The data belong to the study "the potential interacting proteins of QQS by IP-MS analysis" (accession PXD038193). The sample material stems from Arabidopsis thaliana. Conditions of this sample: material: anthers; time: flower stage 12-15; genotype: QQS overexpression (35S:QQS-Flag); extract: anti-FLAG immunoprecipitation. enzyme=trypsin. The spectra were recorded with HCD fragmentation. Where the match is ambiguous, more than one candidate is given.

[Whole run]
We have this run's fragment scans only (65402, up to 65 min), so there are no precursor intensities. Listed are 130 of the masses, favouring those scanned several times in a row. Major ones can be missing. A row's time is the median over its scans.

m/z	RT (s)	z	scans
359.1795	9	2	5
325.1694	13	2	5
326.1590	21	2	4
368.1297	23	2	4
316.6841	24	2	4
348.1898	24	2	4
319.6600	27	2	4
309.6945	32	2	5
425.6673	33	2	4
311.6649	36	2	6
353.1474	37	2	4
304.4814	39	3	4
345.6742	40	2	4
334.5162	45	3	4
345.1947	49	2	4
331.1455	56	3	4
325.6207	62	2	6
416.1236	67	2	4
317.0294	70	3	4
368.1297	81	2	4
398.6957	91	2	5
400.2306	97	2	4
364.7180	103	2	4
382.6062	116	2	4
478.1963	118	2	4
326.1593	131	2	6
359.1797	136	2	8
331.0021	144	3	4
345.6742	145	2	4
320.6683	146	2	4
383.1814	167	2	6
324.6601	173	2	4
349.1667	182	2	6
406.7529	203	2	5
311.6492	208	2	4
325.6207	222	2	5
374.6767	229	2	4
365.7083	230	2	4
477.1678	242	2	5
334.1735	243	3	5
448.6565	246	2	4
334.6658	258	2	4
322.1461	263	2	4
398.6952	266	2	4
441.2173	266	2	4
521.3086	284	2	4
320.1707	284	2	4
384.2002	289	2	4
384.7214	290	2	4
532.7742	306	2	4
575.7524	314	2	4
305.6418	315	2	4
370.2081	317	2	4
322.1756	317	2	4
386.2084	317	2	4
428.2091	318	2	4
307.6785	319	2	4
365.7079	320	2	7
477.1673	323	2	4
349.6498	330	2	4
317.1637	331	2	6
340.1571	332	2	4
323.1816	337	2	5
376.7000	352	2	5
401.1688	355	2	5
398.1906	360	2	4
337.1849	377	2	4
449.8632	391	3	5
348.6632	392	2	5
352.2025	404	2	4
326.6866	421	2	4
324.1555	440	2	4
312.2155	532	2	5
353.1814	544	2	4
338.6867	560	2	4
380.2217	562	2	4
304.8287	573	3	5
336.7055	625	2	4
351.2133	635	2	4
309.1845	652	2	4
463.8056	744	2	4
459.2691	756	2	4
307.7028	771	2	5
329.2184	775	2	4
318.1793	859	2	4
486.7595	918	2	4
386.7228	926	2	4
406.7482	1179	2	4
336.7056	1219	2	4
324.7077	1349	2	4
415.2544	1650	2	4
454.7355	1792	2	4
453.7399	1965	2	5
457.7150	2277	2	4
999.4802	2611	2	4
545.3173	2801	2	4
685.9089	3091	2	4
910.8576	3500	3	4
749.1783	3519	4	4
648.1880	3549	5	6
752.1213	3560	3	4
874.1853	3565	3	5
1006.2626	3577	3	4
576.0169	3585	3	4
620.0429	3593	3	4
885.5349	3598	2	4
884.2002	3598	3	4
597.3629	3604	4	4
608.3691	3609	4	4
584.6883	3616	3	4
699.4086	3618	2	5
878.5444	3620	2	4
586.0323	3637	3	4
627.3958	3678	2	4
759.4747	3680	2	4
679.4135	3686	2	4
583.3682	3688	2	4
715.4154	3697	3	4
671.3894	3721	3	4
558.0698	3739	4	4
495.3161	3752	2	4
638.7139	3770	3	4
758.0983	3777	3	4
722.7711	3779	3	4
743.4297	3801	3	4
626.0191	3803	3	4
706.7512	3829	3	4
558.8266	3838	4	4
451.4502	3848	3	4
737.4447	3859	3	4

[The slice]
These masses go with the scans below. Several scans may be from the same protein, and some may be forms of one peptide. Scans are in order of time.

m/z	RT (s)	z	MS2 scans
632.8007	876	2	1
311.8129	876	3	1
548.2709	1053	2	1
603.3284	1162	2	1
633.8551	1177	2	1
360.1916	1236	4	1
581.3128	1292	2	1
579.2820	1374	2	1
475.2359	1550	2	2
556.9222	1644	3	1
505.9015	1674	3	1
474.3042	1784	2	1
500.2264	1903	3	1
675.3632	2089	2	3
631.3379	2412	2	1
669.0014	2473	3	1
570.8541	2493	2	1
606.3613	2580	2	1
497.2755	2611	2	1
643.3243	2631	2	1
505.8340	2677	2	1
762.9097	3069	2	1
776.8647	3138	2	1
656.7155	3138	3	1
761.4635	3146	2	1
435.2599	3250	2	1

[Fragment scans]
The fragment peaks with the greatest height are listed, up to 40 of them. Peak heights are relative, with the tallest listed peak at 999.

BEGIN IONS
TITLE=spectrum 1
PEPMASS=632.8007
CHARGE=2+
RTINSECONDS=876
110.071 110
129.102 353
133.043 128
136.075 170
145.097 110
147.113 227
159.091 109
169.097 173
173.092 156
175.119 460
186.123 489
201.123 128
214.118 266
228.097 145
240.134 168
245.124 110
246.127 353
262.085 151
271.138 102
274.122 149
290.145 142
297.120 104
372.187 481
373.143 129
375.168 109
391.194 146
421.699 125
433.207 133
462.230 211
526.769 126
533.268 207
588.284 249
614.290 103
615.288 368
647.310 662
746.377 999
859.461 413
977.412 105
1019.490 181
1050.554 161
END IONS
Best match: GSTC[+57.0215]IVNAASER - 99%
Protein: Ketose-bisphosphate aldolase class-II family protein (At1g18270, F4IAP5)
Explained peaks:
175.119 → y1
391.194 → y3
462.230 → y4
533.268 → y5
647.310 → y6
746.377 → y7
859.461 → y8
1019.490 → y9
228.097 → b3-H2O
375.168 → internal TC[+57.0215]I
133.043 → imm(C(cam))

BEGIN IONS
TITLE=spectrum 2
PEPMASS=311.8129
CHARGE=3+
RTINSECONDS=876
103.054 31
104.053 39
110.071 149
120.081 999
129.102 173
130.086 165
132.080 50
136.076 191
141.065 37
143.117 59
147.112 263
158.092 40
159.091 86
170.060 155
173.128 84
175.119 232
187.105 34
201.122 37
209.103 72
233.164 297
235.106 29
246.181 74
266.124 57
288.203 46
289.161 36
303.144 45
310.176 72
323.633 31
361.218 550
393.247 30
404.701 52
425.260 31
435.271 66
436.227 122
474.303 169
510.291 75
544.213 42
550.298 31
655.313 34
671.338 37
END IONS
Best match: FMDDHLR - 98%
Protein: N-terminal acetyltransferase B complex auxiliary subunit NAA25 (NAA25, F4KEY9)
Explained peaks:
175.119 → y1
288.203 → y2
425.260 → y3
655.313 → y5
158.092 → y1-NH3
104.053 → imm(M)
110.071 → imm(H)
120.081 → imm(F)

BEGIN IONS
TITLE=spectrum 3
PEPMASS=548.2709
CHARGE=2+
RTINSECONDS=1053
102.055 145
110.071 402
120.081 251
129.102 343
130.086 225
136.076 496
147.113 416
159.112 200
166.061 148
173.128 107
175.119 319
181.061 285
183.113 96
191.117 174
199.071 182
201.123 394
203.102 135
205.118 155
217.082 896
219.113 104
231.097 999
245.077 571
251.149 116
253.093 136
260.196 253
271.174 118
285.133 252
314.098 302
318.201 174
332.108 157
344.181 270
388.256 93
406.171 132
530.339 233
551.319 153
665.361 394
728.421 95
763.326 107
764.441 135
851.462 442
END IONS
Best match: DESVNYQLK - 99%
Protein: ERBB-3 BINDING PROTEIN 1 (EBP1, Q96327)
Explained peaks:
147.113 → y1
260.196 → y2
388.256 → y3
551.319 → y4
665.361 → y5
851.462 → y7
245.077 → b2
332.108 → b3
129.102 → y1-H2O
130.086 → y1-NH3
314.098 → b3-H2O
217.082 → a2
406.171 → internal NYQ
102.055 → imm(E)
136.076 → imm(Y)

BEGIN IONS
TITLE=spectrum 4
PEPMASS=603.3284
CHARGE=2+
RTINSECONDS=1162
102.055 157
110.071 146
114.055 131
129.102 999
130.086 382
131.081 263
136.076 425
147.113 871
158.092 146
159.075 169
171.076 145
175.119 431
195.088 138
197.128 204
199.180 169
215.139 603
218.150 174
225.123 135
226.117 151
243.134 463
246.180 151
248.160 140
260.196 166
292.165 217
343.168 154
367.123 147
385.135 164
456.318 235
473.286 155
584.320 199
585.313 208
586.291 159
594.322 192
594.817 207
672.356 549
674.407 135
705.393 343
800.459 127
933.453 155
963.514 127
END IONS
Best match: ELYKPEDLAK - 90%
Protein: Ketose-bisphosphate aldolase class-II family protein (At1g18270, F4IAP5)
Explained peaks:
147.113 → y1
218.150 → y2
672.356 → y6
800.459 → y7
963.514 → y8
243.134 → b2
129.102 → y1-H2O
130.086 → y1-NH3
225.123 → b2-H2O
102.055 → a1
215.139 → a2
594.322 → precursor-H2O²⁺
292.165 → internal YK
136.076 → imm(Y)

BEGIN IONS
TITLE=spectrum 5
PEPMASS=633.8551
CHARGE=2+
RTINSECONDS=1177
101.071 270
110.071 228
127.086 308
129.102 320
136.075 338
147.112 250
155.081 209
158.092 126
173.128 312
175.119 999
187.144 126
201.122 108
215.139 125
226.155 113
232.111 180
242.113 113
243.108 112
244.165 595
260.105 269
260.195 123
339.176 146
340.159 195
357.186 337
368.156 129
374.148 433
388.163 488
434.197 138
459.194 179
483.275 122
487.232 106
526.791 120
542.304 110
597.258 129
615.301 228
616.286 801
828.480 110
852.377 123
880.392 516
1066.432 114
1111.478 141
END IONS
Best match: ITSHTLQELPK - 99%
Protein: ERBB-3 BINDING PROTEIN 1 (EBP1, Q96327)
Explained peaks:
147.112 → y1
244.165 → y2
828.480 → y7
483.275 → y8²⁺
526.791 → y9²⁺
215.139 → b2
129.102 → y1-H2O
226.155 → y2-H2O
187.144 → a2
101.071 → imm(Q)
110.071 → imm(H)
Looks chimeric with: GPSGSPWYGSDR (2+), giving b2 155.081, y1 175.119, b3 242.113, y4 434.197, y5 597.258, y7 880.392, y10 1111.478

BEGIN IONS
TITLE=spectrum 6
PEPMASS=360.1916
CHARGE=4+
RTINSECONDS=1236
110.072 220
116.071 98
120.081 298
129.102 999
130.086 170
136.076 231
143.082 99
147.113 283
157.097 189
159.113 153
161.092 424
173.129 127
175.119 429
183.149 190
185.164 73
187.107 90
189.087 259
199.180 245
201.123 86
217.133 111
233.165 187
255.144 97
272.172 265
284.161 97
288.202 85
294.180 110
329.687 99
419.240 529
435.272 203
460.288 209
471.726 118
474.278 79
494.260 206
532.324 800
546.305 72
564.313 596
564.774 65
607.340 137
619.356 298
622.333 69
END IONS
Best match: VPISVHFDHGTTK - 90%
Protein: Ketose-bisphosphate aldolase class-II family protein (At1g18270, F4IAP5)
Explained peaks:
147.113 → y1
471.726 → y8²⁺
564.774 → y10²⁺
129.102 → y1-H2O
130.086 → y1-NH3
116.071 → y2-NH3²⁺
110.072 → imm(H)
120.081 → imm(F)

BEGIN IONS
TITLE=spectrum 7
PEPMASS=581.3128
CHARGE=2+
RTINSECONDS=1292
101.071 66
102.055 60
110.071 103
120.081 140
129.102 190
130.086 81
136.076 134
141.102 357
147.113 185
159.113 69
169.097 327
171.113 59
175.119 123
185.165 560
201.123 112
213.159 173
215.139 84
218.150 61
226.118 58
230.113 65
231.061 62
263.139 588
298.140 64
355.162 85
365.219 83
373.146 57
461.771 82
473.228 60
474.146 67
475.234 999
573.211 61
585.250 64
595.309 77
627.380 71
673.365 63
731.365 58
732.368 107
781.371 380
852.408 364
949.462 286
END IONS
Best match: LVPAGETEFAK - 99%
Protein: Ketose-bisphosphate aldolase class-II family protein (At1g18270, F4IAP5)
Explained peaks:
147.113 → y1
218.150 → y2
365.219 → y3
595.309 → y5
781.371 → y7
852.408 → y8
949.462 → y9
475.234 → y9²⁺
213.159 → b2
129.102 → y1-H2O
130.086 → y1-NH3
201.123 → y2-NH3
185.165 → a2
141.102 → internal PA-CO
169.097 → internal PA
226.118 → internal PAG
355.162 → internal PAGE
585.250 → internal PAGETE
102.055 → imm(E)
120.081 → imm(F)

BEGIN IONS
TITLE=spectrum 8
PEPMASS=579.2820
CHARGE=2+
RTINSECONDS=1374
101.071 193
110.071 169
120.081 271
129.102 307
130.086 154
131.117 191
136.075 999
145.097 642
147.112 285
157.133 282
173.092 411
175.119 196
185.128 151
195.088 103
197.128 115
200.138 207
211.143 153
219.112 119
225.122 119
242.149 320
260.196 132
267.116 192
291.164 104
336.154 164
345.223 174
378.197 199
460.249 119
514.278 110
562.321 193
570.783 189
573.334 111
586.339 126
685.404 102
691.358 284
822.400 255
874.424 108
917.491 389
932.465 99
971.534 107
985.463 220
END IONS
Best match: TAYMEALSSGK - 99%
Protein: Ketose-bisphosphate aldolase class-II family protein (At1g18270, F4IAP5)
Explained peaks:
147.112 → y1
291.164 → y3
378.197 → y4
562.321 → y6
691.358 → y7
822.400 → y8
985.463 → y9
173.092 → b2
336.154 → b3
129.102 → y1-H2O
130.086 → y1-NH3
145.097 → a2
157.133 → internal AL-CO
185.128 → internal AL
136.075 → imm(Y)

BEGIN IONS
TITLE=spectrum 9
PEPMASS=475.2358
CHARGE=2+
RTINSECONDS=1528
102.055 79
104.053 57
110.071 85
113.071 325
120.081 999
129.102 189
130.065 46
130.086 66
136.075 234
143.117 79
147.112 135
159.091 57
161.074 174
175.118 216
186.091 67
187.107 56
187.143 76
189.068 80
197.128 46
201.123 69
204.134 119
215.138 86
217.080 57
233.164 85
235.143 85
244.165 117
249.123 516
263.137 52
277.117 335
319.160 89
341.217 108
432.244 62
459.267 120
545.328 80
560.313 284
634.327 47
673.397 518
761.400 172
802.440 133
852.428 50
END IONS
Best match: GMSELLDGK - 99%
Protein: Ketose-bisphosphate aldolase class-II family protein (At1g18270, F4IAP5)
Explained peaks:
147.112 → y1
204.134 → y2
319.160 → y3
432.244 → y4
545.328 → y5
761.400 → y7
189.068 → b2
129.102 → y1-H2O
130.086 → y1-NH3
187.107 → y2-NH3
161.074 → a2
102.055 → imm(E)
104.053 → imm(M)

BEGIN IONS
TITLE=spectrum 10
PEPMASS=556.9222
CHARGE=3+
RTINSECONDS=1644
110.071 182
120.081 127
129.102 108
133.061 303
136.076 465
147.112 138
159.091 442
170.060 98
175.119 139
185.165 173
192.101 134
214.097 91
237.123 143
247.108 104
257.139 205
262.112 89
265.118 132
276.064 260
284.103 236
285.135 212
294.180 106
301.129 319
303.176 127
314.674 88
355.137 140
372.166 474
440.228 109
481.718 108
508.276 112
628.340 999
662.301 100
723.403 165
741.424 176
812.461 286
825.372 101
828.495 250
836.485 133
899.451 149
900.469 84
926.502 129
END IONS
Best match: YTIDDVHYVADSDR - 90%
Protein: Ketose-bisphosphate aldolase class-II family protein (At1g18270, F4IAP5)
Explained peaks:
175.119 → y1
825.372 → y7
481.718 → y8²⁺
265.118 → b2
247.108 → b2-H2O
237.123 → a2
110.071 → imm(H)
136.076 → imm(Y)
Looks chimeric with: WNALPVEQR (2+), giving b2 301.129, y2 303.176, b3 372.166, y5 628.340, y6 741.424, y7 812.461, y8 926.502

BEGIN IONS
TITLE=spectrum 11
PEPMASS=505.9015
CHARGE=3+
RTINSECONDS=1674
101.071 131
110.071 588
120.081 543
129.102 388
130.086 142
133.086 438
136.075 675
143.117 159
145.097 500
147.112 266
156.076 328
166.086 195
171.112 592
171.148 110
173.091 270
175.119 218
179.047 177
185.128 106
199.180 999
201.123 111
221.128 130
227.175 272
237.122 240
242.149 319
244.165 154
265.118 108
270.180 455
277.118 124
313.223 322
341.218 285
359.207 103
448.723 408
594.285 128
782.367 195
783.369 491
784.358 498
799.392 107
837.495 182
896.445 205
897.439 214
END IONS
Best match: LDHLDLATSC[+57.0215]YAH - 35%
Protein: N-terminal acetyltransferase B complex auxiliary subunit NAA25 (NAA25, F4KEY9), if the peptide is right
Explained peaks:
156.076 → y1
594.285 → b5
201.123 → a2
110.071 → imm(H)
136.075 → imm(Y)

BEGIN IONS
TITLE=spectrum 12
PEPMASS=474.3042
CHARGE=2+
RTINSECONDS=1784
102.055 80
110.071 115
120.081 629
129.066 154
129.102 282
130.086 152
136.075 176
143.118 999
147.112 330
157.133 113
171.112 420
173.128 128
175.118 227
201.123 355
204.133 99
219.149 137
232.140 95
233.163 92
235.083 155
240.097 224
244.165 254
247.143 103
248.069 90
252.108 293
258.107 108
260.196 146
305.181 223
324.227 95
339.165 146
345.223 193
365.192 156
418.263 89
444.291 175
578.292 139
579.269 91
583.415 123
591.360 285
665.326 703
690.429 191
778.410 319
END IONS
Best match: NHIPLLLK - 98%
Protein: Ketose-bisphosphate aldolase class-II family protein (At1g18270, F4IAP5)
Explained peaks:
147.112 → y1
260.196 → y2
583.415 → y5
252.108 → b2
365.192 → b3
129.102 → y1-H2O
130.086 → y1-NH3
235.083 → b2-NH3
110.071 → imm(H)
Looks chimeric with: GLISC[+57.0215]ITGK (2+), giving b2 171.112, y2 204.133, y3 305.181, y4 418.263, y5 578.292, y6 665.326, y7 778.410

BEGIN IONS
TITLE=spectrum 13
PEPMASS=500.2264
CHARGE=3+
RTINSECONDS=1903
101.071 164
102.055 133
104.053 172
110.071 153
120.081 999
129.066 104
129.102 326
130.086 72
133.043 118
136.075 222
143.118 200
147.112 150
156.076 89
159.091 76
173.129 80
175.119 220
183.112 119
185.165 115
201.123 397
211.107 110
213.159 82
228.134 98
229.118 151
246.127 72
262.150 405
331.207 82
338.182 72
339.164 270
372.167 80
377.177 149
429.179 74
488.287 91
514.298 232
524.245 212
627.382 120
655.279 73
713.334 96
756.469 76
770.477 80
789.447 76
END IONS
Best match: FSHLTEEMFDSR - 99%
Protein: N-terminal acetyltransferase B complex auxiliary subunit NAA25 (NAA25, F4KEY9)
Explained peaks:
175.119 → y1
262.150 → y2
377.177 → y3
524.245 → y4
655.279 → y5
372.167 → b3
338.182 → internal SHL
102.055 → imm(E)
104.053 → imm(M)
110.071 → imm(H)
120.081 → imm(F)

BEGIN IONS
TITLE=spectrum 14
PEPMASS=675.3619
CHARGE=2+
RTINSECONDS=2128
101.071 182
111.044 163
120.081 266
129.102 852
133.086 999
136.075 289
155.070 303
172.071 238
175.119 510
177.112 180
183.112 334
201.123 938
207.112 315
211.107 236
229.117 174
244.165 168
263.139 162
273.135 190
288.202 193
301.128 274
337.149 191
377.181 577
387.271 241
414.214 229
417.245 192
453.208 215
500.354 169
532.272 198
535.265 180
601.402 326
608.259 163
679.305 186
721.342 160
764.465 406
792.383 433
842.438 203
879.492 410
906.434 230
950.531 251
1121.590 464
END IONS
Best match: EVGNADYTIVLR - 90%
Protein: Ketose-bisphosphate aldolase class-II family protein (At1g18270, F4IAP5)
Explained peaks:
175.119 → y1
288.202 → y2
387.271 → y3
500.354 → y4
601.402 → y5
764.465 → y6
879.492 → y7
950.531 → y8
1121.590 → y10
229.117 → b2
211.107 → b2-H2O
453.208 → b5-H2O
201.123 → a2
136.075 → imm(Y)
Looks chimeric with: SFKPNNSTIQNLM[+15.9949]DIER (3+), giving y3 417.245, y4 532.272, y5 679.305, y7 906.434

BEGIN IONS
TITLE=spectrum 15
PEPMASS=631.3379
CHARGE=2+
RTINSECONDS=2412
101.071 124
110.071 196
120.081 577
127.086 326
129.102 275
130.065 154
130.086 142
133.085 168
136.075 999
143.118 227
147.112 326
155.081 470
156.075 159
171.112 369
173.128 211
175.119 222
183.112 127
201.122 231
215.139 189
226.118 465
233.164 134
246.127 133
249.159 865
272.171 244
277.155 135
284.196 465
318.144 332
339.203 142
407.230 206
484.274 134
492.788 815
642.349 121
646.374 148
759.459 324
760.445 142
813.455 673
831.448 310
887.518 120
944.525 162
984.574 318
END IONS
Best match: GPYLAELEIEK - 90%
Protein: N-terminal acetyltransferase B complex auxiliary subunit NAA25 (NAA25, F4KEY9)
Explained peaks:
147.112 → y1
831.448 → y7
944.525 → y8
155.081 → b2
318.144 → b3
129.102 → y1-H2O
130.086 → y1-NH3
127.086 → a2
136.075 → imm(Y)

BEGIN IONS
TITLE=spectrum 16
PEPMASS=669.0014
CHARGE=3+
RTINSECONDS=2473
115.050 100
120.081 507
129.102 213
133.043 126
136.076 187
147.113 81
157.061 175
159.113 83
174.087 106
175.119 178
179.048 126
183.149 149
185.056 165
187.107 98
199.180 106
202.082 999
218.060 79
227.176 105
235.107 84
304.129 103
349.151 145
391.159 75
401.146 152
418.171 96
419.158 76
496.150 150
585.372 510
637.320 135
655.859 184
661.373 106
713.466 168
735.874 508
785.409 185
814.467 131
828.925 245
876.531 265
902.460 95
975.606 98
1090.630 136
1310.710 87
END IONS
Best match: SNFSVC[+57.0215]GYDVYKPTLVR - 99%
Protein: Ketose-bisphosphate aldolase class-II family protein (At1g18270, F4IAP5)
Explained peaks:
175.119 → y1
585.372 → y5
713.466 → y6
876.531 → y7
975.606 → y8
1090.630 → y9
1310.710 → y11
655.859 → y11²⁺
735.874 → y12²⁺
785.409 → y13²⁺
828.925 → y14²⁺
902.460 → y15²⁺
202.082 → b2
349.151 → b3
185.056 → b2-NH3
418.171 → b4-H2O
419.158 → b4-NH3
174.087 → a2
159.113 → internal SV-CO
187.107 → internal SV
218.060 → internal C[+57.0215]G
235.107 → internal FS
496.150 → internal C[+57.0215]GYD
120.081 → imm(F)
133.043 → imm(C(cam))
136.076 → imm(Y)

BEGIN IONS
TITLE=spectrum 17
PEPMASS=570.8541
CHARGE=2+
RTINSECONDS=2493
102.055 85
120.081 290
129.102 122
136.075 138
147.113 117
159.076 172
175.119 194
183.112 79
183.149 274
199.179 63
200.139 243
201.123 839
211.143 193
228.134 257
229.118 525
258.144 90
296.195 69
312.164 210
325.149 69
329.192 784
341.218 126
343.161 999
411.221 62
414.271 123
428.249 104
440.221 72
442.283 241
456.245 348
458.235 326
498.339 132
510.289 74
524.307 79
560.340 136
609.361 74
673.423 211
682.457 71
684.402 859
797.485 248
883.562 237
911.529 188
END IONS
Best match: TGVPIIGLGVSK - 90%
Protein: Allyl alcohol dehydrogenase, putative (At1g26320, Q9C677)
Explained peaks:
147.113 → y1
560.340 → y6
673.423 → y7
883.562 → y9
442.283 → y9²⁺
159.076 → b2
258.144 → b3
129.102 → y1-H2O

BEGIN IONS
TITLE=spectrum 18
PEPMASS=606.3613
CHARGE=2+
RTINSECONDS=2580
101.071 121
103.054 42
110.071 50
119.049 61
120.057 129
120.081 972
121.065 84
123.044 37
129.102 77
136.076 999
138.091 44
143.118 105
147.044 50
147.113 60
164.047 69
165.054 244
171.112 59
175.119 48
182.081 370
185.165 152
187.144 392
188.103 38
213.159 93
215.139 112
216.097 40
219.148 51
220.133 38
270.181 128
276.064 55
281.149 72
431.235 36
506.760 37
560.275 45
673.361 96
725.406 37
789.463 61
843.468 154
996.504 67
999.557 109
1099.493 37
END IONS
Best match: VLGVGILEAANR - 99%
Protein: Ketose-bisphosphate aldolase class-II family protein (At1g18270, F4IAP5)
Explained peaks:
175.119 → y1
431.235 → y4
560.275 → y5
673.361 → y6
843.468 → y8
999.557 → y10
213.159 → b2
270.181 → b3
185.165 → a2

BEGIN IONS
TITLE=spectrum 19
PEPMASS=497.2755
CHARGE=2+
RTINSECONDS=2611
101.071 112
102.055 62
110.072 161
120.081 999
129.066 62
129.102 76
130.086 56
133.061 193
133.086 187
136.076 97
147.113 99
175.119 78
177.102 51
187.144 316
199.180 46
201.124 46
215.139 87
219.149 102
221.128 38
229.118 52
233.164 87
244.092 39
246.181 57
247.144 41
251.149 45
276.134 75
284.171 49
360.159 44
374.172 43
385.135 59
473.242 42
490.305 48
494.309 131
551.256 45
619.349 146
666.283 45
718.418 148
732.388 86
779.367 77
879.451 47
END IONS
Best match: AGFVEMLVK - 99%
Protein: N-terminal acetyltransferase B complex auxiliary subunit NAA25 (NAA25, F4KEY9)
Explained peaks:
147.113 → y1
246.181 → y2
490.305 → y4
619.349 → y5
718.418 → y6
129.066 → b2
276.134 → b3
129.102 → y1-H2O
130.086 → y1-NH3
101.071 → a2
201.124 → internal VE-CO
219.149 → internal FV-CO
229.118 → internal VE
247.144 → internal FV
360.159 → internal VEM
374.172 → internal EML
473.242 → internal VEML
102.055 → imm(E)
120.081 → imm(F)

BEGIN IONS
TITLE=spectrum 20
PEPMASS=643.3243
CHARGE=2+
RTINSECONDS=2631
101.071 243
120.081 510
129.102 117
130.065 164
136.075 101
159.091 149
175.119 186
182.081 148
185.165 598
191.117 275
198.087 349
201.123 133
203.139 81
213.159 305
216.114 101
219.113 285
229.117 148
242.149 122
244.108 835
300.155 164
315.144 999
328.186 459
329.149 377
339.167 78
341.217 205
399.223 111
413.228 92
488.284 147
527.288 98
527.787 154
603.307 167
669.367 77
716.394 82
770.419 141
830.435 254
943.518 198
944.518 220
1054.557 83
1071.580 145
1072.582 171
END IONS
Best match: ESADLTFLAYR - 90%
Protein: N-terminal acetyltransferase B complex auxiliary subunit NAA25 (NAA25, F4KEY9)
Explained peaks:
175.119 → y1
669.367 → y5
770.419 → y6
120.081 → imm(F)
136.075 → imm(Y)
Looks chimeric with: VIQLNIDEAIR (2+), giving b2 213.159, b3 341.217, y4 488.284, y5 603.307, y6 716.394, y7 830.435, y8 943.518, y9 1071.580

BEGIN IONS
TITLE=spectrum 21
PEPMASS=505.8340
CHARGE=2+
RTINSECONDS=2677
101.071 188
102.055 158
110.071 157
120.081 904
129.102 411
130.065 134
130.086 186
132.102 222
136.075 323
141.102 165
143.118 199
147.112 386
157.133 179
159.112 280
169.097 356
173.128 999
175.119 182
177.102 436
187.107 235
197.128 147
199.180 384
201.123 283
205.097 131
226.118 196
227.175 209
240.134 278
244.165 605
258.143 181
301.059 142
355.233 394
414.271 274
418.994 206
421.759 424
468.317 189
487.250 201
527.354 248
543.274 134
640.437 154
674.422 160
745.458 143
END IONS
Best match: VSALIGIIPK - 99%
Protein: Ketose-bisphosphate aldolase class-II family protein (At1g18270, F4IAP5)
Explained peaks:
147.112 → y1
244.165 → y2
527.354 → y5
640.437 → y6
187.107 → b2
258.143 → b3
129.102 → y1-H2O
130.086 → y1-NH3
169.097 → b2-H2O
240.134 → b3-H2O
159.112 → a2
355.233 → internal ALIG

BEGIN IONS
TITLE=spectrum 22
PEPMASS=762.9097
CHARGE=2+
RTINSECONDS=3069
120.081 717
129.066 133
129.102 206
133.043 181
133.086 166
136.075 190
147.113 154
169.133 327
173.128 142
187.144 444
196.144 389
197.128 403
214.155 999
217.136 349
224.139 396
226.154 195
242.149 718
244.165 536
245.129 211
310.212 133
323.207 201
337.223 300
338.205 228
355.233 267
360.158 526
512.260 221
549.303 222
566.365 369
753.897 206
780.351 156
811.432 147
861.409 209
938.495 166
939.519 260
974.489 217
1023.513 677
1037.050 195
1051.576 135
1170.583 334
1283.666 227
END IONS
Best match: QIIFPDYVTGFPK - 99%
Protein: Allyl alcohol dehydrogenase, putative (At1g26320, Q9C677)
Explained peaks:
147.113 → y1
244.165 → y2
549.303 → y5
811.432 → y7
1023.513 → y9
512.260 → y9²⁺
1170.583 → y10
1283.666 → y11
242.149 → b2
355.233 → b3
129.102 → y1-H2O
226.154 → y2-H2O
224.139 → b2-H2O
337.223 → b3-H2O
338.205 → b3-NH3
214.155 → a2
753.897 → precursor-H2O²⁺
245.129 → internal FP
360.158 → internal FPD
120.081 → imm(F)
136.075 → imm(Y)

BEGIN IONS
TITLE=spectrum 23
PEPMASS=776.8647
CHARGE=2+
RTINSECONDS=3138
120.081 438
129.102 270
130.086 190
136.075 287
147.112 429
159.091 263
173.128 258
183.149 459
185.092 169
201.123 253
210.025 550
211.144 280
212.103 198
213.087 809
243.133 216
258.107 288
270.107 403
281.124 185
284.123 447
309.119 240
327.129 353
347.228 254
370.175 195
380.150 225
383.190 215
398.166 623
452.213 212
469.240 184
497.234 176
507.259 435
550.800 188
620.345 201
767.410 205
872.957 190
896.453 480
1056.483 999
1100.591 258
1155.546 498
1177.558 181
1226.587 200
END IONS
Best match: GGPDAVC[+57.0215]EFLC[+57.0215]SLK - 99%
Protein: Ketose-bisphosphate aldolase class-II family protein (At1g18270, F4IAP5)
Explained peaks:
147.112 → y1
347.228 → y3
507.259 → y4
620.345 → y5
767.410 → y6
896.453 → y7
1056.483 → y8
1155.546 → y9
1226.587 → y10
212.103 → b3
327.129 → b4
398.166 → b5
497.234 → b6
129.102 → y1-H2O
130.086 → y1-NH3
309.119 → b4-H2O
469.240 → a6
173.128 → internal SL-CO
185.092 → internal PD-CO
201.123 → internal SL
213.087 → internal PD
270.107 → internal GPD
284.123 → internal PDA
383.190 → internal PDAV
120.081 → imm(F)

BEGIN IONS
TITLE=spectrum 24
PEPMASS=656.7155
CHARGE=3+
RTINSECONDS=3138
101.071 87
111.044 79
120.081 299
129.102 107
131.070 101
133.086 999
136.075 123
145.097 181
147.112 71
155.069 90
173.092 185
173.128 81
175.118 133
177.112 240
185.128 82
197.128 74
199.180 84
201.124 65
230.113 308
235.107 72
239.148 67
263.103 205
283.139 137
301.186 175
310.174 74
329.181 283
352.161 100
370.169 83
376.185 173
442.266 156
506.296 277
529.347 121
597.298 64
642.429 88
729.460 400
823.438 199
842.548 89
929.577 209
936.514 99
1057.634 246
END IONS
Best match: TAGVIPANSVQSISIQLLR at M+1 - 98%
Protein: Ketose-bisphosphate aldolase class-II family protein (At1g18270, F4IAP5)
Explained peaks:
175.118 → y1
529.347 → y4
642.429 → y5
729.460 → y6
842.548 → y7
929.577 → y8
1057.634 → y9
173.092 → b2
230.113 → b3
329.181 → b4
442.266 → b5
145.097 → a2
301.186 → a4
283.139 → internal PAN
370.169 → internal PANS
597.298 → internal PANSVQ
101.071 → imm(Q)

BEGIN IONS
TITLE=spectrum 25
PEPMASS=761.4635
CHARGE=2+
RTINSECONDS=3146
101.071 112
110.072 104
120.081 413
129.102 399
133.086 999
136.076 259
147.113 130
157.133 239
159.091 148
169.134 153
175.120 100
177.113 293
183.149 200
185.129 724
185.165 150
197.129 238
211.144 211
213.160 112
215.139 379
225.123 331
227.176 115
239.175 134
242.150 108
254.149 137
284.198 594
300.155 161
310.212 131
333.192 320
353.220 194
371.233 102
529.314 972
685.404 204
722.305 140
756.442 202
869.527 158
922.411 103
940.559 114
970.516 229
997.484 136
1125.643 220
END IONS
Best match: ALVIGQALAGVPVWK - 99%
Protein: Ketose-bisphosphate aldolase class-II family protein (At1g18270, F4IAP5)
Explained peaks:
147.113 → y1
333.192 → y2
529.314 → y4
685.404 → y6
756.442 → y7
869.527 → y8
940.559 → y9
1125.643 → y11
185.129 → b2
284.198 → b3
129.102 → y1-H2O
157.133 → a2
242.150 → internal LAG
254.149 → internal GVP
353.220 → internal GVPV
101.071 → imm(Q)
159.091 → imm(W)

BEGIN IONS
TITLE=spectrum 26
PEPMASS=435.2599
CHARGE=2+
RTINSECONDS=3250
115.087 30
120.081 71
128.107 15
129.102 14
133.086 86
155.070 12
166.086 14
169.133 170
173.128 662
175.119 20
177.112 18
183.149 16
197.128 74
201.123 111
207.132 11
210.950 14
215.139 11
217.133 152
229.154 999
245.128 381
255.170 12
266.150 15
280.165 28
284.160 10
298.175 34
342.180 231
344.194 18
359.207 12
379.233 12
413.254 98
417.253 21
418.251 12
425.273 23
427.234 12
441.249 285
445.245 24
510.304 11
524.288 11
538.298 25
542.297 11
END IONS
Best match: SLPFPVPL - 95%
Protein: Ketose-bisphosphate aldolase class-II family protein (At1g18270, F4IAP5)
Explained peaks:
229.154 → y2
425.273 → y4
201.123 → b2
298.175 → b3
445.245 → b4
542.297 → b5
280.165 → b3-H2O
427.234 → b4-H2O
524.288 → b5-H2O
173.128 → a2
169.133 → internal PV-CO
197.128 → internal PV
217.133 → internal PF-CO
245.128 → internal PF
342.180 → internal PFP
344.194 → internal FPV
441.249 → internal PFPV
538.298 → internal PFPVP
120.081 → imm(F)

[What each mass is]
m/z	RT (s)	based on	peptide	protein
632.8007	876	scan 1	GSTC[+57.0215]IVNAASER	Ketose-bisphosphate aldolase class-II family protein (F4IAP5)
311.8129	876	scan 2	FMDDHLR	NAA25
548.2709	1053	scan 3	DESVNYQLK	EBP1
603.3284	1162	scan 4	ELYKPEDLAK	Ketose-bisphosphate aldolase class-II family protein (F4IAP5)
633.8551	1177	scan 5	ITSHTLQELPK	EBP1
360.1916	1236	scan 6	VPISVHFDHGTTK	Ketose-bisphosphate aldolase class-II family protein (F4IAP5)
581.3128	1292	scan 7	LVPAGETEFAK	Ketose-bisphosphate aldolase class-II family protein (F4IAP5)
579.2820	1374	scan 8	TAYMEALSSGK	Ketose-bisphosphate aldolase class-II family protein (F4IAP5)
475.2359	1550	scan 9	GMSELLDGK	Ketose-bisphosphate aldolase class-II family protein (F4IAP5)
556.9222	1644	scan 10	YTIDDVHYVADSDR	Ketose-bisphosphate aldolase class-II family protein (F4IAP5)
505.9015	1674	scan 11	LDHLDLATSC[+57.0215]YAH (only a guess)	NAA25, if the peptide is right
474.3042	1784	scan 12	NHIPLLLK	Ketose-bisphosphate aldolase class-II family protein (F4IAP5)
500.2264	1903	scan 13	FSHLTEEMFDSR	NAA25
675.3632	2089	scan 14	EVGNADYTIVLR	Ketose-bisphosphate aldolase class-II family protein (F4IAP5)
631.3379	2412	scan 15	GPYLAELEIEK	NAA25
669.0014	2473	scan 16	SNFSVC[+57.0215]GYDVYKPTLVR	Ketose-bisphosphate aldolase class-II family protein (F4IAP5)
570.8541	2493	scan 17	TGVPIIGLGVSK	Allyl alcohol dehydrogenase, putative (Q9C677)
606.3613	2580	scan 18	VLGVGILEAANR	Ketose-bisphosphate aldolase class-II family protein (F4IAP5)
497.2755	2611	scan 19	AGFVEMLVK	NAA25
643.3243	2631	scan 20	ESADLTFLAYR	NAA25
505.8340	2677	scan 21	VSALIGIIPK	Ketose-bisphosphate aldolase class-II family protein (F4IAP5)
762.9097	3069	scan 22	QIIFPDYVTGFPK	Allyl alcohol dehydrogenase, putative (Q9C677)
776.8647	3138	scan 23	GGPDAVC[+57.0215]EFLC[+57.0215]SLK	Ketose-bisphosphate aldolase class-II family protein (F4IAP5)
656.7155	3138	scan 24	TAGVIPANSVQSISIQLLR at M+1	Ketose-bisphosphate aldolase class-II family protein (F4IAP5)
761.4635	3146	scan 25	ALVIGQALAGVPVWK	Ketose-bisphosphate aldolase class-II family protein (F4IAP5)
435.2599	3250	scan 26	SLPFPVPL	Ketose-bisphosphate aldolase class-II family protein (F4IAP5)

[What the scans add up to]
- Scans 1, 4, 6, 7, 8, 9, 10, 12, 14, 16, 18, 21, 23, 24, 25 and 26: 16 peptides of Ketose-bisphosphate aldolase class-II family protein (At1g18270, F4IAP5). These scans cover residues 127-135, 222-229, 253-260, 291-312, 343-359, 724-735, 773-797, 816-834, 836-849, 871-882, 910-919, 1064-1078, 1186-1198 and 1351-1361 of its 1393 residues.
- Scans 2, 13, 15, 19 and 20: 5 peptides of N-terminal acetyltransferase B complex auxiliary subunit NAA25 (NAA25, F4KEY9). These scans cover residues 364-375, 397-407, 454-462 and 632-649 of its 1065 residues. Scan 11 may belong here too.
- Scans 3 and 5: 2 peptides of ERBB-3 BINDING PROTEIN 1 (EBP1, Q96327). These scans cover residues 248-256 and 330-340 of its 392 residues.
- Scans 17 and 22: 2 peptides of Allyl alcohol dehydrogenase, putative (At1g26320, Q9C677). These scans cover residues 13-25 and 80-91 of its 351 residues.